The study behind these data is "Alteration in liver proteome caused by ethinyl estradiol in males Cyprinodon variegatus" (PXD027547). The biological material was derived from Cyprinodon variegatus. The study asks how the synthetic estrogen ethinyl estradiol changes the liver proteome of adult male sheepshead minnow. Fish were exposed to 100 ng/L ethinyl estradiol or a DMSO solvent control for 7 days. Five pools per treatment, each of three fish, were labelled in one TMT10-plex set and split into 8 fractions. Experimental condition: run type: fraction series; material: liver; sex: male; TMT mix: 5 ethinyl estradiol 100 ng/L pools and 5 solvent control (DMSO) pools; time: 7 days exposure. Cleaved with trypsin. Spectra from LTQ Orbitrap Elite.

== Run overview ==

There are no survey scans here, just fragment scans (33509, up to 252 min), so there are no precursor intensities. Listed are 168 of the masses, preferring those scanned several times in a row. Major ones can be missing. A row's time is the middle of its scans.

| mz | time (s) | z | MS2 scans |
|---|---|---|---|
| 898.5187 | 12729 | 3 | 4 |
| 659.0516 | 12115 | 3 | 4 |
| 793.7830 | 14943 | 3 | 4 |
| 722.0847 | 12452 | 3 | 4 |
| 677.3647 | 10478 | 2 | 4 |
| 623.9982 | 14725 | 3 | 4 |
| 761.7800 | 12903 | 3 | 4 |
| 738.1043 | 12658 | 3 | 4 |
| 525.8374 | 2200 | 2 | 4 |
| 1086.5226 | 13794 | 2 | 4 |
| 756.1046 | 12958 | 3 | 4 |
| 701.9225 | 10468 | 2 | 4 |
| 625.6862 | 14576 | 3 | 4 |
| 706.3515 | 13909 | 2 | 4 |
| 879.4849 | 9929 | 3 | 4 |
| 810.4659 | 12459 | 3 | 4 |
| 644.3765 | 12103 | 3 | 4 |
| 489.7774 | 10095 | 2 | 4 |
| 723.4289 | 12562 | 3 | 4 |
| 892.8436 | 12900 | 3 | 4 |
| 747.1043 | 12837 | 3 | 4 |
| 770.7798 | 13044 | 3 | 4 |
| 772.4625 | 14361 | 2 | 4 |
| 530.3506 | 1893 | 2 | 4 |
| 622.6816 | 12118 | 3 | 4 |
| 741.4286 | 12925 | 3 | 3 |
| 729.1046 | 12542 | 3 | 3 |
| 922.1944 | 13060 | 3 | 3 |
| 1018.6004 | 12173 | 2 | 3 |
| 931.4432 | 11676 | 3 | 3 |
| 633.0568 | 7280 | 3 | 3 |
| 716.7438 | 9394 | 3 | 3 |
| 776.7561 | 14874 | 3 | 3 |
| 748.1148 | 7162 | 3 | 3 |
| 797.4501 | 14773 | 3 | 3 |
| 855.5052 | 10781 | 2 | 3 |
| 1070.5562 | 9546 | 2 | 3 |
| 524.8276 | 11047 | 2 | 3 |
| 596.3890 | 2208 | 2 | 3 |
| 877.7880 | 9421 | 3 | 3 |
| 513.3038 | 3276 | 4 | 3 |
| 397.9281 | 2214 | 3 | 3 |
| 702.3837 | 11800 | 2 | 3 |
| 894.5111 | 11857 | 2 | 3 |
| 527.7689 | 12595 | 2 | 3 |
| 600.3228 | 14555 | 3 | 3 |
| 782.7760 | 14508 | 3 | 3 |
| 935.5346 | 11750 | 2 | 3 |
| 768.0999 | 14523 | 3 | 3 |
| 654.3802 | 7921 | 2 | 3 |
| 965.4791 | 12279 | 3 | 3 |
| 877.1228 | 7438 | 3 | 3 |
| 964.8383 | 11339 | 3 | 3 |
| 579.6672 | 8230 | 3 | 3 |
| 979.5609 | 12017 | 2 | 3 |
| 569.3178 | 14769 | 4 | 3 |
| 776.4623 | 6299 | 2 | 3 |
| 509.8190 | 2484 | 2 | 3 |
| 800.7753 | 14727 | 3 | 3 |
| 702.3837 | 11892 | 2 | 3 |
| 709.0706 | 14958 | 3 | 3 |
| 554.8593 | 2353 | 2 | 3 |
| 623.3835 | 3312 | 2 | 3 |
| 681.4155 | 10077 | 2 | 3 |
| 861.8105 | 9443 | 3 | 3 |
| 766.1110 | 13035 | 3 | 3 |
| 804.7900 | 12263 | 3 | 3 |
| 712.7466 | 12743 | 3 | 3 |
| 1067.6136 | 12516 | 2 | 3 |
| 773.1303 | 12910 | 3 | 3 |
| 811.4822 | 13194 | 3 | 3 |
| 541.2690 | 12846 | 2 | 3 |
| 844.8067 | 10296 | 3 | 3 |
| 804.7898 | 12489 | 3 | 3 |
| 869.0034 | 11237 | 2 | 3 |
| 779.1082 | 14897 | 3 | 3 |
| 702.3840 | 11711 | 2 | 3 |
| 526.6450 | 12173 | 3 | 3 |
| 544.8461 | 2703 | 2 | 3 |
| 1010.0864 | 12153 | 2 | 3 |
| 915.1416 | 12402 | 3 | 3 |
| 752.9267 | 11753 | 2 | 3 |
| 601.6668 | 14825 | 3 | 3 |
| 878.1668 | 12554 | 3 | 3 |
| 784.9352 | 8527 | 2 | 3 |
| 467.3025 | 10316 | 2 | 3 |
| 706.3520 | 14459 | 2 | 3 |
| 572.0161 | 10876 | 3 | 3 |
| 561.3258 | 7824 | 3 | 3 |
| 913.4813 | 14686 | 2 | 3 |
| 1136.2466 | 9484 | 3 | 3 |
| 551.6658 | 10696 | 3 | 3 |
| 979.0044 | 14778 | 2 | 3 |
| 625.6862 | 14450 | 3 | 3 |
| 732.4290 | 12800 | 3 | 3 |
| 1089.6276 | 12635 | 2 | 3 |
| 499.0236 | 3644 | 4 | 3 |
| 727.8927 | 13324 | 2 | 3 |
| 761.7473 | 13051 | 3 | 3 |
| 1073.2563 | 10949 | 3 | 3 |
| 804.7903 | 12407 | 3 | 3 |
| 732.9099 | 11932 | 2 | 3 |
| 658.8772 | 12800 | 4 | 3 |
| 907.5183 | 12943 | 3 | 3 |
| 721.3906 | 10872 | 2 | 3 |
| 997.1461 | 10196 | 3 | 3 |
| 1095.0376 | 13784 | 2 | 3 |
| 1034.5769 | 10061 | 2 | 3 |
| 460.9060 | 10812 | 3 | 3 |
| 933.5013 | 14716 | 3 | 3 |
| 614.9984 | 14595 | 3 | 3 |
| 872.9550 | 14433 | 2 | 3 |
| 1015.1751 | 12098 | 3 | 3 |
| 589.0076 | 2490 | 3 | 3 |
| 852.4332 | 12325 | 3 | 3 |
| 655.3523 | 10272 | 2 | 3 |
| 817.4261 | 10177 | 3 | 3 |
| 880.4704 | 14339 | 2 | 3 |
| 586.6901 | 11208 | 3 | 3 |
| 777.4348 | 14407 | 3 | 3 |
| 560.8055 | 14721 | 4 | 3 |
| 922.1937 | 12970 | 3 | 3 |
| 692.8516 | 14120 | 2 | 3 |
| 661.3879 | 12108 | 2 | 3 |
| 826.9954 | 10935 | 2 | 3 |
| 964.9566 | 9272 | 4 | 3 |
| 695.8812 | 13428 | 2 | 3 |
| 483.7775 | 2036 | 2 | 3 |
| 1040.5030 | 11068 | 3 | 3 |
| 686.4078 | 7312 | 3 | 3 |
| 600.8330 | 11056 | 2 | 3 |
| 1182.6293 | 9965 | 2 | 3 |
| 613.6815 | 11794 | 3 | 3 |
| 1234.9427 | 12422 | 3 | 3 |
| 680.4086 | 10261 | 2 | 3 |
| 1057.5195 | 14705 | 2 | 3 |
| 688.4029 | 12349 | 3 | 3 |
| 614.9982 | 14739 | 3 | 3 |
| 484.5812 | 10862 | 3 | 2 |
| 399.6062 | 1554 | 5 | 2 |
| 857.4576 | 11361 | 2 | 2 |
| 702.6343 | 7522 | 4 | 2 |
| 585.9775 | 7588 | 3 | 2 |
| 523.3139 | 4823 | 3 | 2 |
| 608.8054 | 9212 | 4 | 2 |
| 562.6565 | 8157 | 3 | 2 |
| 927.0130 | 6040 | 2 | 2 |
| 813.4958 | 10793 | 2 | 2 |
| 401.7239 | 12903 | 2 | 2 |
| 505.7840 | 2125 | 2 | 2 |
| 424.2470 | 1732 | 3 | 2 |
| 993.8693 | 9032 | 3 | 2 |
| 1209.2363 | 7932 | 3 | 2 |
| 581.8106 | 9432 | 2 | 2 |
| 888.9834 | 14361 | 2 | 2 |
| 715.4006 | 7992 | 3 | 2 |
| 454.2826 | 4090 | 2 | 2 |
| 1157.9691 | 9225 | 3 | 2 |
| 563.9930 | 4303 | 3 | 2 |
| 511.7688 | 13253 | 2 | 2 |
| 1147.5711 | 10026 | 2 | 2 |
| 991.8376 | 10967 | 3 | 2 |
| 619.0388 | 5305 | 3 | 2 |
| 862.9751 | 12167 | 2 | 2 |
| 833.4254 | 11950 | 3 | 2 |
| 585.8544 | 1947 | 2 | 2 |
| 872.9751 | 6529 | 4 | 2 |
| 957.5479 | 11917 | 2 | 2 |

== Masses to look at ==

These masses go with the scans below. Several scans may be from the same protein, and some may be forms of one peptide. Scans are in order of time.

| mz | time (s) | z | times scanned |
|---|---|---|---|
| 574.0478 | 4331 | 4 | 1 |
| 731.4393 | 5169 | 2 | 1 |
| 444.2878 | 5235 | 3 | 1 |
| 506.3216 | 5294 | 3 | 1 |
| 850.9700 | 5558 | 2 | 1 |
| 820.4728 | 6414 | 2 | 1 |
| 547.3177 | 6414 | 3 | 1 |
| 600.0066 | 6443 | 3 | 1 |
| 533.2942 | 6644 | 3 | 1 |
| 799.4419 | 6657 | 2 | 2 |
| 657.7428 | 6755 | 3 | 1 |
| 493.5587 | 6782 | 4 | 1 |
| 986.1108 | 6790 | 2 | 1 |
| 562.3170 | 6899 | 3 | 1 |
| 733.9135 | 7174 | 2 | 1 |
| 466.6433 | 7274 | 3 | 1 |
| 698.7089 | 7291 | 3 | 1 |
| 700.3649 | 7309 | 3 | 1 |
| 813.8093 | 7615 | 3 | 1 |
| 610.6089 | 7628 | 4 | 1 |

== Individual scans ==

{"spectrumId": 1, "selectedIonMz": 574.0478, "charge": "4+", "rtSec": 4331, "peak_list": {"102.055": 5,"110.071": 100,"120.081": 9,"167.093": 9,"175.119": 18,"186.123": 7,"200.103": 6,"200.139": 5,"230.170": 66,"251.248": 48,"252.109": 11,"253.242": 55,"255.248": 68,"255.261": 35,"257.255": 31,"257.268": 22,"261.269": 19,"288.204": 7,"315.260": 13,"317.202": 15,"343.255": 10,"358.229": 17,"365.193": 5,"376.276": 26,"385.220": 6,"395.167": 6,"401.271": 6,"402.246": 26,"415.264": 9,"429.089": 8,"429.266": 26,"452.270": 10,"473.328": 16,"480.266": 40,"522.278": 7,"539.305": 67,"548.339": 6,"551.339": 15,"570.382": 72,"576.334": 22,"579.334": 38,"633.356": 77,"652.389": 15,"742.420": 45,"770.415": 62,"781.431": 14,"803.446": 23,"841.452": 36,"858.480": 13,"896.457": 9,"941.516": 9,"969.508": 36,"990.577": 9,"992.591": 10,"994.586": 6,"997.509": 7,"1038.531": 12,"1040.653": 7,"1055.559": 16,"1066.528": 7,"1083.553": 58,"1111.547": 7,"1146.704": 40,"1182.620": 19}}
Assignments:
110.07: imm. H
633.36: b4
539.31: y4
230.17: cleaved tag
770.42: b5
1083.55: b8
742.42: a5
841.45: b6
969.51: b7
402.25: y3
429.27: b2
576.33: b3
1182.62: b9
175.12: y1
358.23: b1
1055.56: a8
652.39: y5
781.43: y6
252.11: int HN
120.08: imm. F
941.52: a7
896.46: y7
288.20: y2
1066.53: b8-17
997.51: y8
1111.55: y9
522.28: y4-17
385.22: y3-17
548.34: a3
200.10: int AQ
401.27: a2
102.06: imm. E
365.19: int IHN
Best hit: (tmt)-QAFGHAQNVNTDEIHNLR
Confidence: very high, 99%
Protein: Apolipoprotein A-Ib (A0A3Q2D4Y7)

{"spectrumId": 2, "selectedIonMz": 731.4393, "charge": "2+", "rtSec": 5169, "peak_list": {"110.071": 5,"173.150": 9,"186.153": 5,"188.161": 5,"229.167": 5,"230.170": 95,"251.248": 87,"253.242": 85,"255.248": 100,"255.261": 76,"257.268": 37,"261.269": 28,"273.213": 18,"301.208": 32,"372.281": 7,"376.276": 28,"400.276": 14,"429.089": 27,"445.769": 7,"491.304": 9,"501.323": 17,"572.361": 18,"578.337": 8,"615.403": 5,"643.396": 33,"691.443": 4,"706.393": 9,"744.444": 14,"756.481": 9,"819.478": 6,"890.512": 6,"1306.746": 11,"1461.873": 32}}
Assignments:
230.17: cleaved tag
643.40: b5
301.21: b1
1461.87: precursor
376.28: y1
572.36: b4
273.21: a1
501.32: b3
400.28: b2
706.39: y4
756.48: b6
491.30: y2
578.34: y3
372.28: a2
819.48: y5
890.51: y6
615.40: a5
Best hit: (tmt)-AVTAALQSDK(tmt)
Confidence: very high, 99%
Protein: Acylamino-acid-releasing enzyme (A0A3Q2E0N8)

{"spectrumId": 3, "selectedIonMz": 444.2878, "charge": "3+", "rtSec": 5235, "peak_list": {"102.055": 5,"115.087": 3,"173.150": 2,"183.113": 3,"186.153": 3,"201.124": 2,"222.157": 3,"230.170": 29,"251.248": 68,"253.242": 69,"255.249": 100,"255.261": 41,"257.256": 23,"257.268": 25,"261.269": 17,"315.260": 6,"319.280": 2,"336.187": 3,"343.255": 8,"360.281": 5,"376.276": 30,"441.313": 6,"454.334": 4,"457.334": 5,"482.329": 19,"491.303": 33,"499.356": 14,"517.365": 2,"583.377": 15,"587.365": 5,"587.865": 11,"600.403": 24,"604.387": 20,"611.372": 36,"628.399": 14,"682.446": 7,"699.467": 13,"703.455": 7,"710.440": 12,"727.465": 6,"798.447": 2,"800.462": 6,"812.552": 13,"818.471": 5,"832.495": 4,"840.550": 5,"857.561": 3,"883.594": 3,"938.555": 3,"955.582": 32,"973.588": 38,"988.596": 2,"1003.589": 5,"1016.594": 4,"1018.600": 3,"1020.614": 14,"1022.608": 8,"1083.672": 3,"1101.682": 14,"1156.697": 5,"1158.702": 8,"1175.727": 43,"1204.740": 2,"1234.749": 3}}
Assignments:
611.37: b3-17
491.30: y2
955.58: b6
376.28: y1
230.17: cleaved tag
600.40: a3
604.39: y3
482.33: b2-17
628.40: b3
499.36: b2
699.47: a4
812.55: a5
710.44: b4-17
343.26: b1
703.46: y4
727.47: b4
315.26: a1
587.37: y3-17
840.55: b5
102.06: imm. E
832.50: y5
938.56: b6-17
988.60: y6
Best hit: (tmt)-LREVLDK(tmt)
Confidence: very high, 99%
Protein: Apolipoprotein A-Ib (A0A3Q2D4Y7)

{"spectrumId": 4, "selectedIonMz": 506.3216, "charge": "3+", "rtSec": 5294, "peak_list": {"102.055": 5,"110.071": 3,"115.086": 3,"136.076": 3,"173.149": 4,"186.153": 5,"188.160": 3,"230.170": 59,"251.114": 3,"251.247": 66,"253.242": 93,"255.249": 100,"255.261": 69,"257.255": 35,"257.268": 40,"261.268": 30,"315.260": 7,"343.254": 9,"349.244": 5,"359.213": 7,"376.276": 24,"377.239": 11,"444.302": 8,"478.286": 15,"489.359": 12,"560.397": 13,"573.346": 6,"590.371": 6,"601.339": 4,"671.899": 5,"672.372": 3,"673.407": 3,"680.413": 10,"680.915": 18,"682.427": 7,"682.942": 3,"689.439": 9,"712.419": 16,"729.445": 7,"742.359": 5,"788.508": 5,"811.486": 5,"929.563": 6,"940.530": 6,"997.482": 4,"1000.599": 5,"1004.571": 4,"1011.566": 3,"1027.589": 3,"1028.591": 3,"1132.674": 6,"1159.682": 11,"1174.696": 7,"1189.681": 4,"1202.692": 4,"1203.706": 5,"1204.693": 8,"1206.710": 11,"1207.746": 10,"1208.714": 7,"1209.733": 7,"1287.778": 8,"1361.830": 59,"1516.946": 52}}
Assignments:
230.17: cleaved tag
1516.95: precursor
376.28: y1
712.42: b4-17
560.40: y3
489.36: y2
343.25: b1
689.44: y4
444.30: b2
1174.70: y8
729.45: b4
315.26: a1
573.35: b3
940.53: b6-17
102.06: imm. E
811.49: b5-17
1000.60: a7
788.51: y5
1028.59: b7
1011.57: b7-17
Best hit: (tmt)-LTERVEALK(tmt)
Confidence: high, 90%
Protein: Apolipoprotein A-Ib (A0A3Q2D4Y7)

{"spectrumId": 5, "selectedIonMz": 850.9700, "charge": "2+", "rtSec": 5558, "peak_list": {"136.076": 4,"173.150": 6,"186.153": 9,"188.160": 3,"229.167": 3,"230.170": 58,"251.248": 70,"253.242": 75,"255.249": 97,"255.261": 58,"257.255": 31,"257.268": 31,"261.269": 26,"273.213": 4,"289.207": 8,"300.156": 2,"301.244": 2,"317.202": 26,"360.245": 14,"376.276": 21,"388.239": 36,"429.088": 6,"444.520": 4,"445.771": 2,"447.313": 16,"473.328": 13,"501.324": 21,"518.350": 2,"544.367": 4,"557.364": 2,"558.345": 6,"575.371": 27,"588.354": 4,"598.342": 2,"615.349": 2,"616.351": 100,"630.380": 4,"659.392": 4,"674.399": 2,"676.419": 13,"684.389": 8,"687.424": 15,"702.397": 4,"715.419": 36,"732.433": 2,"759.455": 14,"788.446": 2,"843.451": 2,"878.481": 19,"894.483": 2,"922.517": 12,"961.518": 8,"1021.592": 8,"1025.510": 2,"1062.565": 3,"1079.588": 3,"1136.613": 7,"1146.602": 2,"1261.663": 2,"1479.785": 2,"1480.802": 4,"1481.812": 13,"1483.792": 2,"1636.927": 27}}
Assignments:
616.35: b4
230.17: cleaved tag
388.24: b2
715.42: b5
575.37: y3
317.20: b1
376.28: y1
501.32: b3
878.48: b6
447.31: y2
687.42: a5
759.46: y5-64
360.25: a2
676.42: y4
473.33: a3
922.52: y6-64
961.52: b7-64
1021.59: y7-64
289.21: a1
1136.61: y8-64
558.35: y3-17
588.35: a4
136.08: imm. Y
659.39: y4-17
1062.57: b8-64
598.34: b4-18
557.36: y3-18
300.16: int AID
1261.66: b10-64
1025.51: b7
Best hit: (tmt)-SAIDVYM(ox)TQAK(tmt)
Confidence: very high, 99%
Protein: Apolipoprotein A-Ib (A0A3Q2D4Y7)

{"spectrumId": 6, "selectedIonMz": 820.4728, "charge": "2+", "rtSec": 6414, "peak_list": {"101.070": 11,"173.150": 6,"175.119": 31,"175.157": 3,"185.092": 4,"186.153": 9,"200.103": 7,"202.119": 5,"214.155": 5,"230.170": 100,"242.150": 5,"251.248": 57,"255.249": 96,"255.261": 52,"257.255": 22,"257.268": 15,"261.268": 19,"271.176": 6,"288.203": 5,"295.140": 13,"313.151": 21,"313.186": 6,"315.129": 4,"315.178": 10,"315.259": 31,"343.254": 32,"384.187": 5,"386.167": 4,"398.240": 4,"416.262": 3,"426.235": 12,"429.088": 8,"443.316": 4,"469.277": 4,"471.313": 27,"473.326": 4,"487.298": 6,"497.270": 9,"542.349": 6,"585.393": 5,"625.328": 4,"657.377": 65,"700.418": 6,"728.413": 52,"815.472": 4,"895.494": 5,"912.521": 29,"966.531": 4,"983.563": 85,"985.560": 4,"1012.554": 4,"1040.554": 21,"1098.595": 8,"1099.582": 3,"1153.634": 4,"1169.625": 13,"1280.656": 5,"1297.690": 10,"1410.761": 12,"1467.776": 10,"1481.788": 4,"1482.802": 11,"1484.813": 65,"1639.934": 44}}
Assignments:
230.17: cleaved tag
983.56: y9
657.38: b4
728.41: b5
1639.93: precursor
343.25: b1
315.26: a1
175.12: y1
912.52: y8
471.31: b2
1040.55: b8
313.15: int PSQ
1169.63: y11
295.14: int PSQ-18
426.24: int PSQL
101.07: imm. Q
1297.69: y12
497.27: int PSQLA
1098.60: y10
313.19: int QLA
271.18: y2-17
542.35: b3
487.30: y4
700.42: a5
384.19: int APSQ
895.49: y8-17
288.20: y2
1280.66: y12-17
815.47: y7
966.53: y9-17
1153.63: b9
625.33: int PSQLAQ
443.32: a2
315.13: int QAD
386.17: int QADA
416.26: y3
Best hit: (tmt)-LQADAPSQLAQIR
Confidence: very high, 99%
Protein: Apolipoprotein A-Ib (A0A3Q2D4Y7)

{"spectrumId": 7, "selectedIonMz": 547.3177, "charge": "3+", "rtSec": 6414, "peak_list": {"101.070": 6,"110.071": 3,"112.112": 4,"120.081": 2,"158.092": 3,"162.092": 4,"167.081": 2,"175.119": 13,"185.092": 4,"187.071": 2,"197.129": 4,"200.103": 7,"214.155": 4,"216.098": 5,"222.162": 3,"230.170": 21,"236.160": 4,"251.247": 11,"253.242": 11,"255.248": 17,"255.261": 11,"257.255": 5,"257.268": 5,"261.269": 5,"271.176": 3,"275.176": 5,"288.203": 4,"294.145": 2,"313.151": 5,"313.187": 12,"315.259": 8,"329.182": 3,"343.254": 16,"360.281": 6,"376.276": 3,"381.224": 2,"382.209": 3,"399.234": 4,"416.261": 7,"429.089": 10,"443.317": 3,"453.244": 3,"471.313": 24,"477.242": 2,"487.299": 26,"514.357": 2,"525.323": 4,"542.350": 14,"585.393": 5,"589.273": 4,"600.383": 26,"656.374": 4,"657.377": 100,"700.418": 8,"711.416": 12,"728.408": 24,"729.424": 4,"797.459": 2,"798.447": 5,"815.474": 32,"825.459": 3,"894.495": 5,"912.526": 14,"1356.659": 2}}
The same neutral mass as scan 6, at another charge and at about the same time. The peaks in common include that scan's b4, b5, y1, y2, y3, y4, y7 and y8.
Assignments:
657.38: b4
815.47: y7
600.38: y5
487.30: y4
728.41: b5
471.31: b2
230.17: cleaved tag
343.25: b1
912.53: y8
542.35: b3
175.12: y1
313.19: int QLA
711.42: y6-17
315.26: a1
700.42: a5
200.10: int QA
416.26: y3
101.07: imm. Q
313.15: int PSQ
798.45: y7-17
894.50: b7-18
216.10: int SQ
288.20: y2
185.09: int PS
399.23: y3-17
525.32: b3-17
825.46: b6
271.18: y2-17
158.09: y1-17
443.32: a2
329.18: int SQL
167.08: int PS-18
797.46: y7-18
514.36: a3
187.07: int AD
Best hit: (tmt)-LQADAPSQLAQIR
Confidence: very high, 99%
Protein: Apolipoprotein A-Ib (A0A3Q2D4Y7)

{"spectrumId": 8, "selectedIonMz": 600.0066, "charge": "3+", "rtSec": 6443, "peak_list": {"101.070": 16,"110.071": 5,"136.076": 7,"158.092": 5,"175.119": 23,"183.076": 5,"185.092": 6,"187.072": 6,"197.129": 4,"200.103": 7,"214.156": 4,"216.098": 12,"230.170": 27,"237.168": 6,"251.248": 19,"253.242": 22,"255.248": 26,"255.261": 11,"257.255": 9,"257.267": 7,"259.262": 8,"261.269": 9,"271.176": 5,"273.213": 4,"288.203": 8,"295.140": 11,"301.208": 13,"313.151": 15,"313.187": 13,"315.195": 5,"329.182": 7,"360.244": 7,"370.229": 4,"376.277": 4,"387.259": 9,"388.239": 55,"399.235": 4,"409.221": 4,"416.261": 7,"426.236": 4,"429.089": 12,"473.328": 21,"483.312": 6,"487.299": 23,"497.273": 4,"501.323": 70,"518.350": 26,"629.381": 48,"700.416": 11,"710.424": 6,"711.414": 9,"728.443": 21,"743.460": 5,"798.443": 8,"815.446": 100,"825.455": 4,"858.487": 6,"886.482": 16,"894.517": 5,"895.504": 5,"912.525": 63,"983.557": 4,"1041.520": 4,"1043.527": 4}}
Against scan 7, this peptide measures about 158.07 Da heavier. Recurring here: scan 7's y1, y2, y3, y4 and y8. Moved by the same mass: that scan's b1 to 501.32 (b3 here), b2 to 629.38 (b4 here), b3 to 700.42 (b5 here), b4 to 815.45 (b6 here), b5 to 886.48 (b7 here).
Assignments:
815.45: b6
501.32: b3
912.53: y8
388.24: b2
629.38: b4
230.17: cleaved tag
487.30: y4
175.12: y1
728.44: y6
473.33: a3
101.07: imm. Q
886.48: b7
313.15: int PSQ
301.21: b1
313.19: int LQA
216.10: int SQ
700.42: b5
295.14: int PSQ-18
711.41: y6-17
798.44: y7-17
288.20: y2
360.24: a2
416.26: y3
200.10: int QA
329.18: int SLQ
185.09: int PS
858.49: a7
187.07: int AD
483.31: b3-18
895.50: y8-17
271.18: y2-17
894.52: y8-18
158.09: y1-17
273.21: a1
426.24: int PSQL
370.23: b2-18
399.24: y3-17
983.56: y9
497.27: int PSQLA
Best hit: (tmt)-ASLQADAPSQLAQIR
Confidence: very high, 99%
Protein: Apolipoprotein A-Ib (A0A3Q2D4Y7)

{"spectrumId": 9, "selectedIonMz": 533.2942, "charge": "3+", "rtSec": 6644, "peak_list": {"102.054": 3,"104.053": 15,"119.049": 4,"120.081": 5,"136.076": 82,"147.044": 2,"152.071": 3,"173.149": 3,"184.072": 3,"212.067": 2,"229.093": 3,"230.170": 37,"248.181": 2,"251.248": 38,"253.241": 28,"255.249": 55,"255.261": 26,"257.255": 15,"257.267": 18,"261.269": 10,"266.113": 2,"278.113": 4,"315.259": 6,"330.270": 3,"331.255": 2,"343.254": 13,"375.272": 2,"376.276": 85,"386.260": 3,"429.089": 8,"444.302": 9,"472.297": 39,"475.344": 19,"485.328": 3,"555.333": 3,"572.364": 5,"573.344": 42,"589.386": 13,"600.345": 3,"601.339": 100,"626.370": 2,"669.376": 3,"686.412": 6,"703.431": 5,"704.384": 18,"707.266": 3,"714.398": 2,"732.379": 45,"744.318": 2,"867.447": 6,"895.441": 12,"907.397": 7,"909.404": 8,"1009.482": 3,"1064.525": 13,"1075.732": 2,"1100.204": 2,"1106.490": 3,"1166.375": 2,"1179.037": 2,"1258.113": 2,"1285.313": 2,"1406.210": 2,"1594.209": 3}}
Assignments:
601.34: b3
376.28: y1
136.08: imm. Y
732.38: b4
573.34: a3
472.30: b2
230.17: cleaved tag
475.34: y2
704.38: a4
104.05: imm. M
589.39: y3
343.25: b1
895.44: b5
444.30: a2
315.26: a1
867.45: a5
703.43: y4
572.36: y3-17
278.11: int YN
102.05: imm. E
229.09: int NN
1009.48: b6
Best hit: (tmt)-LEEMYNNVK(tmt)
Confidence: very high, 99%
Protein: Apolipoprotein A-Ib (A0A3Q2D4Y7)

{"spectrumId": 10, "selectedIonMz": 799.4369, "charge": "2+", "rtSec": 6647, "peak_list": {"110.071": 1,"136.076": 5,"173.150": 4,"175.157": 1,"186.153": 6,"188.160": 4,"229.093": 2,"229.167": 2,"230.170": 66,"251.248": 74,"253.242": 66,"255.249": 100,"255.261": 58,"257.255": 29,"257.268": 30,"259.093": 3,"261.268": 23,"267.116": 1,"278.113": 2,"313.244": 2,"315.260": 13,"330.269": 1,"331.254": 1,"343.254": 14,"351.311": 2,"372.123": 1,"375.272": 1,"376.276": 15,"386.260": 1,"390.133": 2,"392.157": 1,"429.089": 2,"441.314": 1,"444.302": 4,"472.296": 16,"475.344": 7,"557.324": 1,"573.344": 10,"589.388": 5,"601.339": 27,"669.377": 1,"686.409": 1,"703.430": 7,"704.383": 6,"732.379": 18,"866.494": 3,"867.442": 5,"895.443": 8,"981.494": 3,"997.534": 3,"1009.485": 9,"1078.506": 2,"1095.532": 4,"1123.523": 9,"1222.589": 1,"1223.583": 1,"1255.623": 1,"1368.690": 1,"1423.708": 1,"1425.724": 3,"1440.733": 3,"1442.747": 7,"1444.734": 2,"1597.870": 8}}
Same neutral mass as scan 9, at another charge and at about the same time. The peaks in common include that scan's b3, b4, b5, b6, y1, y2, y3 and y4.
Assignments:
230.17: cleaved tag
601.34: b3
732.38: b4
472.30: b2
376.28: y1
343.25: b1
315.26: a1
573.34: a3
1009.49: b6
1123.52: b7
895.44: b5
1597.87: precursor
703.43: y4
475.34: y2
704.38: a4
867.44: a5
589.39: y3
136.08: imm. Y
444.30: a2
1095.53: a7
866.49: y5
997.53: y6
981.49: a6
390.13: int EEM
1223.58: b8 isotope
1255.62: y8
686.41: y4-17
392.16: int YNN
1222.59: b8
372.12: int EEM-18
Best hit: (tmt)-LEEMYNNVK(tmt)
Confidence: very high, 99%
Protein: Apolipoprotein A-Ib (A0A3Q2D4Y7)

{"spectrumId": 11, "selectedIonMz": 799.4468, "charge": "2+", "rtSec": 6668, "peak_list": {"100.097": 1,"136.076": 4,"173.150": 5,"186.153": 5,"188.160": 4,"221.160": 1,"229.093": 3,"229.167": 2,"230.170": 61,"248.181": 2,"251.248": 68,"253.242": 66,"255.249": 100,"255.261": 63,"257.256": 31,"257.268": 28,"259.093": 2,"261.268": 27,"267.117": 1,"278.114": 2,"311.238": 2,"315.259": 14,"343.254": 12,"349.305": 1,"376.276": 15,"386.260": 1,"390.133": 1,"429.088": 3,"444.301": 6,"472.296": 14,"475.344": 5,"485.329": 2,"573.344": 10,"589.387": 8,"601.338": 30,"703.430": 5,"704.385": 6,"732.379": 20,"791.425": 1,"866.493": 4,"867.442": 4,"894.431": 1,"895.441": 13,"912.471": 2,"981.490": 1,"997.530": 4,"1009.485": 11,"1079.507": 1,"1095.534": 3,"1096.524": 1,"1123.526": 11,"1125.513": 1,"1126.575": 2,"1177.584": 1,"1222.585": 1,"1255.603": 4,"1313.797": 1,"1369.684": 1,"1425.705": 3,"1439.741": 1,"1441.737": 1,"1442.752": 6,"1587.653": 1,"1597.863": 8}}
Same neutral mass as scan 9, in a different charge state and at about the same time. Recurring here: that scan's b3, b4, b5, b6, y1, y2, y3 and y4.
Assignments:
230.17: cleaved tag
601.34: b3
732.38: b4
376.28: y1
315.26: a1
472.30: b2
895.44: b5
343.25: b1
1009.49: b6
1123.53: b7
573.34: a3
1597.86: precursor
589.39: y3
704.39: a4
444.30: a2
475.34: y2
703.43: y4
867.44: a5
866.49: y5
997.53: y6
136.08: imm. Y
1095.53: a7
1126.58: y7
981.49: a6
390.13: int EEM
Best hit: (tmt)-LEEMYNNVK(tmt)
Confidence: high, 90%
Protein: Apolipoprotein A-Ib (A0A3Q2D4Y7)

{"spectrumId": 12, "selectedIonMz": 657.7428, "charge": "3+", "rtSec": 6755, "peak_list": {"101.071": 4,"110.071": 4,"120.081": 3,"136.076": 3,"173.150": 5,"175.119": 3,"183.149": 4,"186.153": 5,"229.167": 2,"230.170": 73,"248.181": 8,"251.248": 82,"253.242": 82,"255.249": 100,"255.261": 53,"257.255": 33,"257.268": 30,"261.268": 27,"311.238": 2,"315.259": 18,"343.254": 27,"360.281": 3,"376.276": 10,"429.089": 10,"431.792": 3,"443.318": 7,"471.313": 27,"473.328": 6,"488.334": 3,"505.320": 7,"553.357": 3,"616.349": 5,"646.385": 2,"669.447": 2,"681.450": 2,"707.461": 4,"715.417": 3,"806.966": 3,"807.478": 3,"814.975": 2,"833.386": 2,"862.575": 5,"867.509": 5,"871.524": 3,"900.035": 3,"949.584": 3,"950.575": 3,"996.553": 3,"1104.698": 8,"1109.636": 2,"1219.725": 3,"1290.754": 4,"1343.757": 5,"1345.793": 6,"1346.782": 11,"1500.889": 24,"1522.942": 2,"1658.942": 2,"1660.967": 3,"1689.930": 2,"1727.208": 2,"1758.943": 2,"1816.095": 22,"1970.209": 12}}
Assignments:
230.17: cleaved tag
343.25: b1
471.31: b2
1500.89: y9
315.26: a1
376.28: y1
1104.70: y5
505.32: y2
443.32: a2
862.58: y3
867.51: b6
101.07: imm. Q
1290.75: y7
996.55: b7
488.33: y4^2+
1219.73: y6
431.79: y3^2+
1109.64: b8
681.45: b4
814.98: y10^2+
Best hit: (tmt)-LQPLADEIK(tmt)EK(tmt)
Confidence: very high, 99%
Protein: Apolipoprotein A-Ib (A0A3Q2D4Y7)

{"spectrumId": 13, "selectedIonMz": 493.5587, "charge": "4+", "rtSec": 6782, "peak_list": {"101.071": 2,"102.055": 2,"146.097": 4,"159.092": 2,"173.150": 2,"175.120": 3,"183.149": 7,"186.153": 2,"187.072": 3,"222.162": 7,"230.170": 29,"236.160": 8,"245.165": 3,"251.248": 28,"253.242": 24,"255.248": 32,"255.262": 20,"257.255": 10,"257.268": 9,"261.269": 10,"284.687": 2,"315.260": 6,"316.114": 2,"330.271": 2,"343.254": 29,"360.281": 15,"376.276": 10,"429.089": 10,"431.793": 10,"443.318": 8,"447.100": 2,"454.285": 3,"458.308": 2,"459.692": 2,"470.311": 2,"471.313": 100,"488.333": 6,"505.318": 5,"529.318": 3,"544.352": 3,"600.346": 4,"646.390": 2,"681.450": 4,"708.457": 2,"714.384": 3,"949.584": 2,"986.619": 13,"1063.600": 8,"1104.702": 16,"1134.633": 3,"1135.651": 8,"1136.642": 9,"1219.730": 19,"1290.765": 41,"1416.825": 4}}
Same neutral mass as scan 12, in a different charge state and at about the same time. Shared peaks include scan 12's b4, y1, y2, y3^2+, y4^2+, y5, y6 and y7.
Assignments:
471.31: b2
1290.77: y7
343.25: b1
230.17: cleaved tag
1219.73: y6
1104.70: y5
376.28: y1
431.79: y3^2+
443.32: a2
488.33: y4^2+
315.26: a1
505.32: y2
681.45: b4
187.07: int AD
454.29: b2-17
102.06: imm. E
101.07: imm. Q
316.11: int ADE
Best hit: (tmt)-LQPLADEIK(tmt)EK(tmt)
Confidence: very high, 99%
Protein: Apolipoprotein A-Ib (A0A3Q2D4Y7)

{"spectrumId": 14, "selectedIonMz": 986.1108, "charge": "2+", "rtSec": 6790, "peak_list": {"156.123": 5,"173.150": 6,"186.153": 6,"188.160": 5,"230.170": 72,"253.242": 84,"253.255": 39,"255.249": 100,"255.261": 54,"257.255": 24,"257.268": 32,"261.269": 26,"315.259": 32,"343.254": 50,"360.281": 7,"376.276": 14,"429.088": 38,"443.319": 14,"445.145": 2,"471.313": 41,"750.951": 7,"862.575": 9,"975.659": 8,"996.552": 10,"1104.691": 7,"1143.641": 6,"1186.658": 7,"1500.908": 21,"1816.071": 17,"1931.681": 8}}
Same neutral mass as scan 12, in a different charge state. Shared peaks include that scan's b1, b2, b7, y1, y3, y5 and y9.
Assignments:
230.17: cleaved tag
343.25: b1
471.31: b2
315.26: a1
1500.91: y9
443.32: a2
376.28: y1
996.55: b7
862.58: y3
975.66: y4
1104.69: y5
750.95: y9^2+
Best hit: (tmt)-LQPLADEIK(tmt)EK(tmt)
Confidence: very high, 99%
Protein: Apolipoprotein A-Ib (A0A3Q2D4Y7)

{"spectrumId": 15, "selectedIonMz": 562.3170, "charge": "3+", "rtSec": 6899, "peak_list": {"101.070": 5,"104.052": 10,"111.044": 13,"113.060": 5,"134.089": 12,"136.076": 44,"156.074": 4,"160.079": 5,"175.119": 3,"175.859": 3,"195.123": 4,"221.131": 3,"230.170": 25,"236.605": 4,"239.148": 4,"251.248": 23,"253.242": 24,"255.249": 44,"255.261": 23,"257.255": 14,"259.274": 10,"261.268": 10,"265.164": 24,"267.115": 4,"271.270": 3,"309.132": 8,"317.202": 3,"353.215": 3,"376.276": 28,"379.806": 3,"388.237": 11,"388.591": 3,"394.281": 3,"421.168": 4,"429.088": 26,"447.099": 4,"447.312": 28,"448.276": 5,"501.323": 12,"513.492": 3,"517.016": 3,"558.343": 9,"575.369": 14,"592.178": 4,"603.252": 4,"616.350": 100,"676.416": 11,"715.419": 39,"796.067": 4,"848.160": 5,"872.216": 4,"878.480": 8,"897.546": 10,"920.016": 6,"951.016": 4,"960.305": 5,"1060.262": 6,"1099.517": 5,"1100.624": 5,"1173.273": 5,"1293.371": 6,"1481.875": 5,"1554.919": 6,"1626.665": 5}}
Relative to scan 5, the neutral mass is about 16.00 Da lighter. Recurring here: that scan's b3, b4, b5, b6, y1, y2, y3 and y4.
Assignments:
616.35: b4
136.08: imm. Y
715.42: b5
447.31: y2
376.28: y1
230.17: cleaved tag
575.37: y3
501.32: b3
676.42: y4
388.24: b2
104.05: imm. M
558.34: y3-17
878.48: b6
101.07: imm. Q
317.20: b1
Best hit: (tmt)-SAIDVYMTQAK(tmt)
Confidence: very high, 99%
Protein: Apolipoprotein A-Ib (A0A3Q2D4Y7)

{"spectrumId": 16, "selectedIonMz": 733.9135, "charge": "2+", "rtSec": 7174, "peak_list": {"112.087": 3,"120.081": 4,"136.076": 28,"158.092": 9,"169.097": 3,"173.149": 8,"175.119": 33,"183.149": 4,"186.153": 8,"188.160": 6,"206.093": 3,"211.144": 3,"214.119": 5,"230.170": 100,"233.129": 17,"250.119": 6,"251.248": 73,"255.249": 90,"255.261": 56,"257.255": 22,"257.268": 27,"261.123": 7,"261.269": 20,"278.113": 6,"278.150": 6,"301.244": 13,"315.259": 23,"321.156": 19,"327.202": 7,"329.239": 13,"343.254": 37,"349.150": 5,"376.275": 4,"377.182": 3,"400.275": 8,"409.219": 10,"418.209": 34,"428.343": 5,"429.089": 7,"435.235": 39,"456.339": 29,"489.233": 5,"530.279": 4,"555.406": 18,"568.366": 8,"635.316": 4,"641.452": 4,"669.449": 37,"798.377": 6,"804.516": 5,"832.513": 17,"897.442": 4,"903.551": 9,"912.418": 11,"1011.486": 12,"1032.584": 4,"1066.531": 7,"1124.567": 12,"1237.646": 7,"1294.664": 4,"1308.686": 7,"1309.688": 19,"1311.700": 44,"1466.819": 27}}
Assignments:
230.17: cleaved tag
435.24: y3
343.25: b1
669.45: b4
418.21: y3-17
175.12: y1
456.34: b2
136.08: imm. Y
1466.82: precursor
315.26: a1
321.16: y2-17
555.41: b3
832.51: b5
1011.49: y8
1124.57: y9
912.42: y7
158.09: y1-17
903.55: b6
327.20: int LVN
798.38: y6
349.15: int NYA
804.52: a5
428.34: a2
635.32: y5
641.45: a4
1032.58: b7
377.18: int VNY
112.09: imm. R-17
Best hit: (tmt)-LLVNYAEPYR
Confidence: very high, 99%
Protein: Galactocerebrosidase (A0A3Q2CBM6)

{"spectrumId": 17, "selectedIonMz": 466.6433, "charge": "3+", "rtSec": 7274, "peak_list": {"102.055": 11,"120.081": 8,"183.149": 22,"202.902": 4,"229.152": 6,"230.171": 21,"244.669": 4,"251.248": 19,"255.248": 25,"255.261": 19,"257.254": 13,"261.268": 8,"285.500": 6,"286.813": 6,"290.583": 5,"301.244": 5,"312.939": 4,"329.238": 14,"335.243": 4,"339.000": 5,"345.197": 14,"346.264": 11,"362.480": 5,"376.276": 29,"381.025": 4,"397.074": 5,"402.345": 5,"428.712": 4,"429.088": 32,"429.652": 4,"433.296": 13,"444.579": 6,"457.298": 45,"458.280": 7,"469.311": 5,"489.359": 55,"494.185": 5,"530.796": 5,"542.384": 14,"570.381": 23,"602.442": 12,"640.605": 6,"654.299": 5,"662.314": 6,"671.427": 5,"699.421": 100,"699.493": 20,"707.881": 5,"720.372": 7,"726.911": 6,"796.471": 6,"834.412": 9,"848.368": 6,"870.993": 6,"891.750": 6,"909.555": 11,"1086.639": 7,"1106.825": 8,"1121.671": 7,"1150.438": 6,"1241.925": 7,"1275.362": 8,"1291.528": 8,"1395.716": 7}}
Assignments:
699.42: b4
489.36: y2
457.30: b2
376.28: y1
570.38: b3
230.17: cleaved tag
699.49: y4
329.24: b1
542.38: a3
602.44: y3
909.56: b6
102.06: imm. E
796.47: b5
301.24: a1
671.43: a4
Best hit: (tmt)-VQLEPIIK(tmt)
Confidence: very high, 99%
Protein: Apolipoprotein A-Ib (A0A3Q2D4Y7)

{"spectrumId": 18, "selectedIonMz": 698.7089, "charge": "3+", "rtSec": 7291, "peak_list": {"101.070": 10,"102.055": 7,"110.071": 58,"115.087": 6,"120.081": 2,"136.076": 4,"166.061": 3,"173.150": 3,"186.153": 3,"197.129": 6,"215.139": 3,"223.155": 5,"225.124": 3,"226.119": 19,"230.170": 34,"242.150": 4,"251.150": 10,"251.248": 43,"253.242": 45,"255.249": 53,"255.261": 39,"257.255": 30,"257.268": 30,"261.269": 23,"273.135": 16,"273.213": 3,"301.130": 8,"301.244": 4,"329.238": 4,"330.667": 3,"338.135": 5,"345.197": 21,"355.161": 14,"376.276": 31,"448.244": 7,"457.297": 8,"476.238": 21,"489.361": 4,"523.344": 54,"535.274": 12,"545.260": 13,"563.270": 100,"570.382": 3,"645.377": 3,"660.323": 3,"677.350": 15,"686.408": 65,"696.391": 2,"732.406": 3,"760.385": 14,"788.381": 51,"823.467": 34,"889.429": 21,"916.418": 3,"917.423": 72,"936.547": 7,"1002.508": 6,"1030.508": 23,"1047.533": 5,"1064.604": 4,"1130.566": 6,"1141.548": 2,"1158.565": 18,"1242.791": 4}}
Assignments:
563.27: b3
917.42: b6
686.41: y3
110.07: imm. H
523.34: y2
788.38: b5
230.17: cleaved tag
823.47: y4
376.28: y1
1030.51: b7
345.20: b1
889.43: a6
476.24: b2
226.12: int PQ
1158.57: b8
273.14: int HY-28
760.39: a5
355.16: int PQE
545.26: b3-18
535.27: a3
101.07: imm. Q
251.15: int LH
301.13: int HY
102.06: imm. E
448.24: a2
936.55: y5
1130.57: a8
1002.51: a7
223.16: int LH-28
242.15: int LQ
1064.60: y6
136.08: imm. Y
660.32: b4
1141.55: b8-17
120.08: imm. F
Best hit: (tmt)-DMSPQELQLHYFK(tmt)
Confidence: very high, 99%
Protein: Multiple coagulation factor deficiency 2, ER cargo receptor complex subunit (A0A3Q2FIN6)

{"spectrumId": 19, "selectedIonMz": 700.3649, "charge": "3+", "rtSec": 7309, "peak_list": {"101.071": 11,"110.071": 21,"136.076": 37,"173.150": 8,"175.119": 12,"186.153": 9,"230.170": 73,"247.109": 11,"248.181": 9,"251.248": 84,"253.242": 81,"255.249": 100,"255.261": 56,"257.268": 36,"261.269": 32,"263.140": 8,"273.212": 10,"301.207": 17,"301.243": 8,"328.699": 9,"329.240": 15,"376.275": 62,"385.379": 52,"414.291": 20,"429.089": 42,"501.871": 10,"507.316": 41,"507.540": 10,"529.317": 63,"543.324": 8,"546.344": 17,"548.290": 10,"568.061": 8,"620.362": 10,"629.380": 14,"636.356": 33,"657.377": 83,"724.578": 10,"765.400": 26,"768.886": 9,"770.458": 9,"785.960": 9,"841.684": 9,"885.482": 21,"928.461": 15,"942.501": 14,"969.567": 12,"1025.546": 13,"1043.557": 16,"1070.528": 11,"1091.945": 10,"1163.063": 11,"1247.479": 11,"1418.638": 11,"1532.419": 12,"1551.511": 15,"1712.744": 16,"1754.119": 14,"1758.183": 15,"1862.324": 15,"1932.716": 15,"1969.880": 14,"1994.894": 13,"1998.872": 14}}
Assignments:
657.38: b4
230.17: cleaved tag
529.32: b3
376.28: y1
507.32: y2
136.08: imm. Y
636.36: y3
765.40: y4
885.48: b6
414.29: b2
301.21: b1
1043.56: b8
928.46: y5
629.38: a4
942.50: b7
1025.55: b8-18
101.07: imm. Q
273.21: a1
770.46: b5
Best hit: (tmt)-ALDQLDGTQYEEMK(tmt)
Confidence: very high, 99%
Protein: Apolipoprotein A-Ib (A0A3Q2D4Y7)

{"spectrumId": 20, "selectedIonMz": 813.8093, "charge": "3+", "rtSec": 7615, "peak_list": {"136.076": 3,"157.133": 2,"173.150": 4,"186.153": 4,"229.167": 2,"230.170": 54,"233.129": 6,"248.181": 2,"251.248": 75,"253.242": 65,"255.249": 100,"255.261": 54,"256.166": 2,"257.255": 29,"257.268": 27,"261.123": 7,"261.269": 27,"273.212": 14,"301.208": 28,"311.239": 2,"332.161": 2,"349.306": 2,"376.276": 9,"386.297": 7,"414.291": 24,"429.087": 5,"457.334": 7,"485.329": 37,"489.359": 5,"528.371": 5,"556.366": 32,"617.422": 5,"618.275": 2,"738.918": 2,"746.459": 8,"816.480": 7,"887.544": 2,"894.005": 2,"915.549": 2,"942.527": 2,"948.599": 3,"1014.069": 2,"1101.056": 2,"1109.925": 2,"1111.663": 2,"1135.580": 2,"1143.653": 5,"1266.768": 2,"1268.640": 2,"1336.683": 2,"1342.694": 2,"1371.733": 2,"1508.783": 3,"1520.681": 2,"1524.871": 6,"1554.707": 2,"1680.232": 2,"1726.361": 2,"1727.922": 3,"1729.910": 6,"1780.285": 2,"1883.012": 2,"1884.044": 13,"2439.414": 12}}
Assignments:
230.17: cleaved tag
485.33: b3
556.37: b4
301.21: b1
414.29: b2
273.21: a1
1884.04: y11
2439.41: precursor
376.28: y1
746.46: y4
457.33: a3
816.48: b6
386.30: a2
1524.87: y8
617.42: y3
489.36: y2
528.37: a4
136.08: imm. Y
942.53: y11^2+
332.16: int APY
618.28: int PYVEE
256.17: int LAA
1336.68: b10
915.55: b7
894.01: y10^2+
1266.77: y6
Best hit: (tmt)-ALAAPYVEEYK(tmt)EQLK(tmt)
Confidence: very high, 99%
Protein: Apolipoprotein A-Ib (A0A3Q2D4Y7)

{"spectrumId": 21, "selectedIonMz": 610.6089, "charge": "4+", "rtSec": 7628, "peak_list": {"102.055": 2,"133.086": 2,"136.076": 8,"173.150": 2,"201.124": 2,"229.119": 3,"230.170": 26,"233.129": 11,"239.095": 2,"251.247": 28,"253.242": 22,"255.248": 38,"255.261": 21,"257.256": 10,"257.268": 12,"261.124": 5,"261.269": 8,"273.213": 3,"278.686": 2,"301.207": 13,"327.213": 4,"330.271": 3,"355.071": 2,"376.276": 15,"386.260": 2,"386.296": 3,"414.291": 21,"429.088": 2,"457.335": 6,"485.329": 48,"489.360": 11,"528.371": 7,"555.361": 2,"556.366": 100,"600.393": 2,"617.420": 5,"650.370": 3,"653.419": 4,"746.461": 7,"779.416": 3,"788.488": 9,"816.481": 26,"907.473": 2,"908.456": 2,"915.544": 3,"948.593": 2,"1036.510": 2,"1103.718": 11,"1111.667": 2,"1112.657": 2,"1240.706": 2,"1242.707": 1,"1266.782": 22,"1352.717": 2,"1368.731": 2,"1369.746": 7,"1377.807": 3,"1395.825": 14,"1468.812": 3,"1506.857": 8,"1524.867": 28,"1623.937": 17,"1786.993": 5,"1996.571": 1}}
Same neutral mass as scan 20, in a different charge state and at about the same time. The peaks in common include scan 20's b6, b7, y1, y2, y3, y4, y6 and y8.
Assignments:
556.37: b4
485.33: b3
1524.87: y8
816.48: b6
230.17: cleaved tag
1266.78: y6
414.29: b2
1623.94: y9
376.28: y1
1395.83: y7
301.21: b1
233.13: int PY-28
489.36: y2
1103.72: y5
788.49: a6
1506.86: y8-18
136.08: imm. Y
746.46: y4
528.37: a4
457.34: a3
261.12: int PY
617.42: y3
1786.99: y10
653.42: b5
386.30: a2
273.21: a1
779.42: int EEYK(tmt)
229.12: int VE
1377.81: y7-18
650.37: int EYK(tmt)
915.54: b7
102.06: imm. E
600.39: y3-17
201.12: int VE-28
Best hit: (tmt)-ALAAPYVEEYK(tmt)EQLK(tmt)
Confidence: very high, 99%
Protein: Apolipoprotein A-Ib (A0A3Q2D4Y7)

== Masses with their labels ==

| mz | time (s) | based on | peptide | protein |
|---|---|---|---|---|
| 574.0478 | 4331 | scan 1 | (tmt)-QAFGHAQNVNTDEIHNLR | Apolipoprotein A-Ib (A0A3Q2D4Y7) |
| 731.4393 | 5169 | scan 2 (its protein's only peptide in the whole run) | (tmt)-AVTAALQSDK(tmt) | Acylamino-acid-releasing enzyme (A0A3Q2E0N8) (rests on one peptide) |
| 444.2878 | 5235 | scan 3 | (tmt)-LREVLDK(tmt) | Apolipoprotein A-Ib (A0A3Q2D4Y7) |
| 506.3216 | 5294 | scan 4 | (tmt)-LTERVEALK(tmt) | Apolipoprotein A-Ib (A0A3Q2D4Y7) |
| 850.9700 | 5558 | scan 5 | (tmt)-SAIDVYM(ox)TQAK(tmt) | Apolipoprotein A-Ib (A0A3Q2D4Y7) |
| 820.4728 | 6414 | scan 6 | (tmt)-LQADAPSQLAQIR | Apolipoprotein A-Ib (A0A3Q2D4Y7) |
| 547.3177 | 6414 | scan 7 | (tmt)-LQADAPSQLAQIR | Apolipoprotein A-Ib (A0A3Q2D4Y7) |
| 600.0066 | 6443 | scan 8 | (tmt)-ASLQADAPSQLAQIR | Apolipoprotein A-Ib (A0A3Q2D4Y7) |
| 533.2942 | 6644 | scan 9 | (tmt)-LEEMYNNVK(tmt) | Apolipoprotein A-Ib (A0A3Q2D4Y7) |
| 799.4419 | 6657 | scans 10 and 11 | (tmt)-LEEMYNNVK(tmt) | Apolipoprotein A-Ib (A0A3Q2D4Y7) |
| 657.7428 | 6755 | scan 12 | (tmt)-LQPLADEIK(tmt)EK(tmt) | Apolipoprotein A-Ib (A0A3Q2D4Y7) |
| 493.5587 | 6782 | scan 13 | (tmt)-LQPLADEIK(tmt)EK(tmt) | Apolipoprotein A-Ib (A0A3Q2D4Y7) |
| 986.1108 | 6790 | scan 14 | (tmt)-LQPLADEIK(tmt)EK(tmt) | Apolipoprotein A-Ib (A0A3Q2D4Y7) |
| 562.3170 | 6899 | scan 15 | (tmt)-SAIDVYMTQAK(tmt) | Apolipoprotein A-Ib (A0A3Q2D4Y7) |
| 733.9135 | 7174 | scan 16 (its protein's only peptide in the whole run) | (tmt)-LLVNYAEPYR | Galactocerebrosidase (A0A3Q2CBM6) (rests on one peptide) |
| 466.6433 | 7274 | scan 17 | (tmt)-VQLEPIIK(tmt) | Apolipoprotein A-Ib (A0A3Q2D4Y7) |
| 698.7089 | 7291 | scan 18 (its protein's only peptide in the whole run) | (tmt)-DMSPQELQLHYFK(tmt) | Multiple coagulation factor deficiency 2, ER cargo receptor complex subunit (A0A3Q2FIN6) (rests on one peptide) |
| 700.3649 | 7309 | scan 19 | (tmt)-ALDQLDGTQYEEMK(tmt) | Apolipoprotein A-Ib (A0A3Q2D4Y7) |
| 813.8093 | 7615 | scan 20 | (tmt)-ALAAPYVEEYK(tmt)EQLK(tmt) | Apolipoprotein A-Ib (A0A3Q2D4Y7) |
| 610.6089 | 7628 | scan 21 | (tmt)-ALAAPYVEEYK(tmt)EQLK(tmt) | Apolipoprotein A-Ib (A0A3Q2D4Y7) |

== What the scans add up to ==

- Scans 1, 3, 4, 5, 6, 7, 8, 9, 10, 11, 12, 13, 14, 15, 17, 19, 20 and 21: 11 peptides of Apolipoprotein A-Ib (A0A3Q2D4Y7). These scans cover residues 19-44, 50-63, 70-78, 124-130, 137-144, 194-235 and 238-248 of its 263 residues.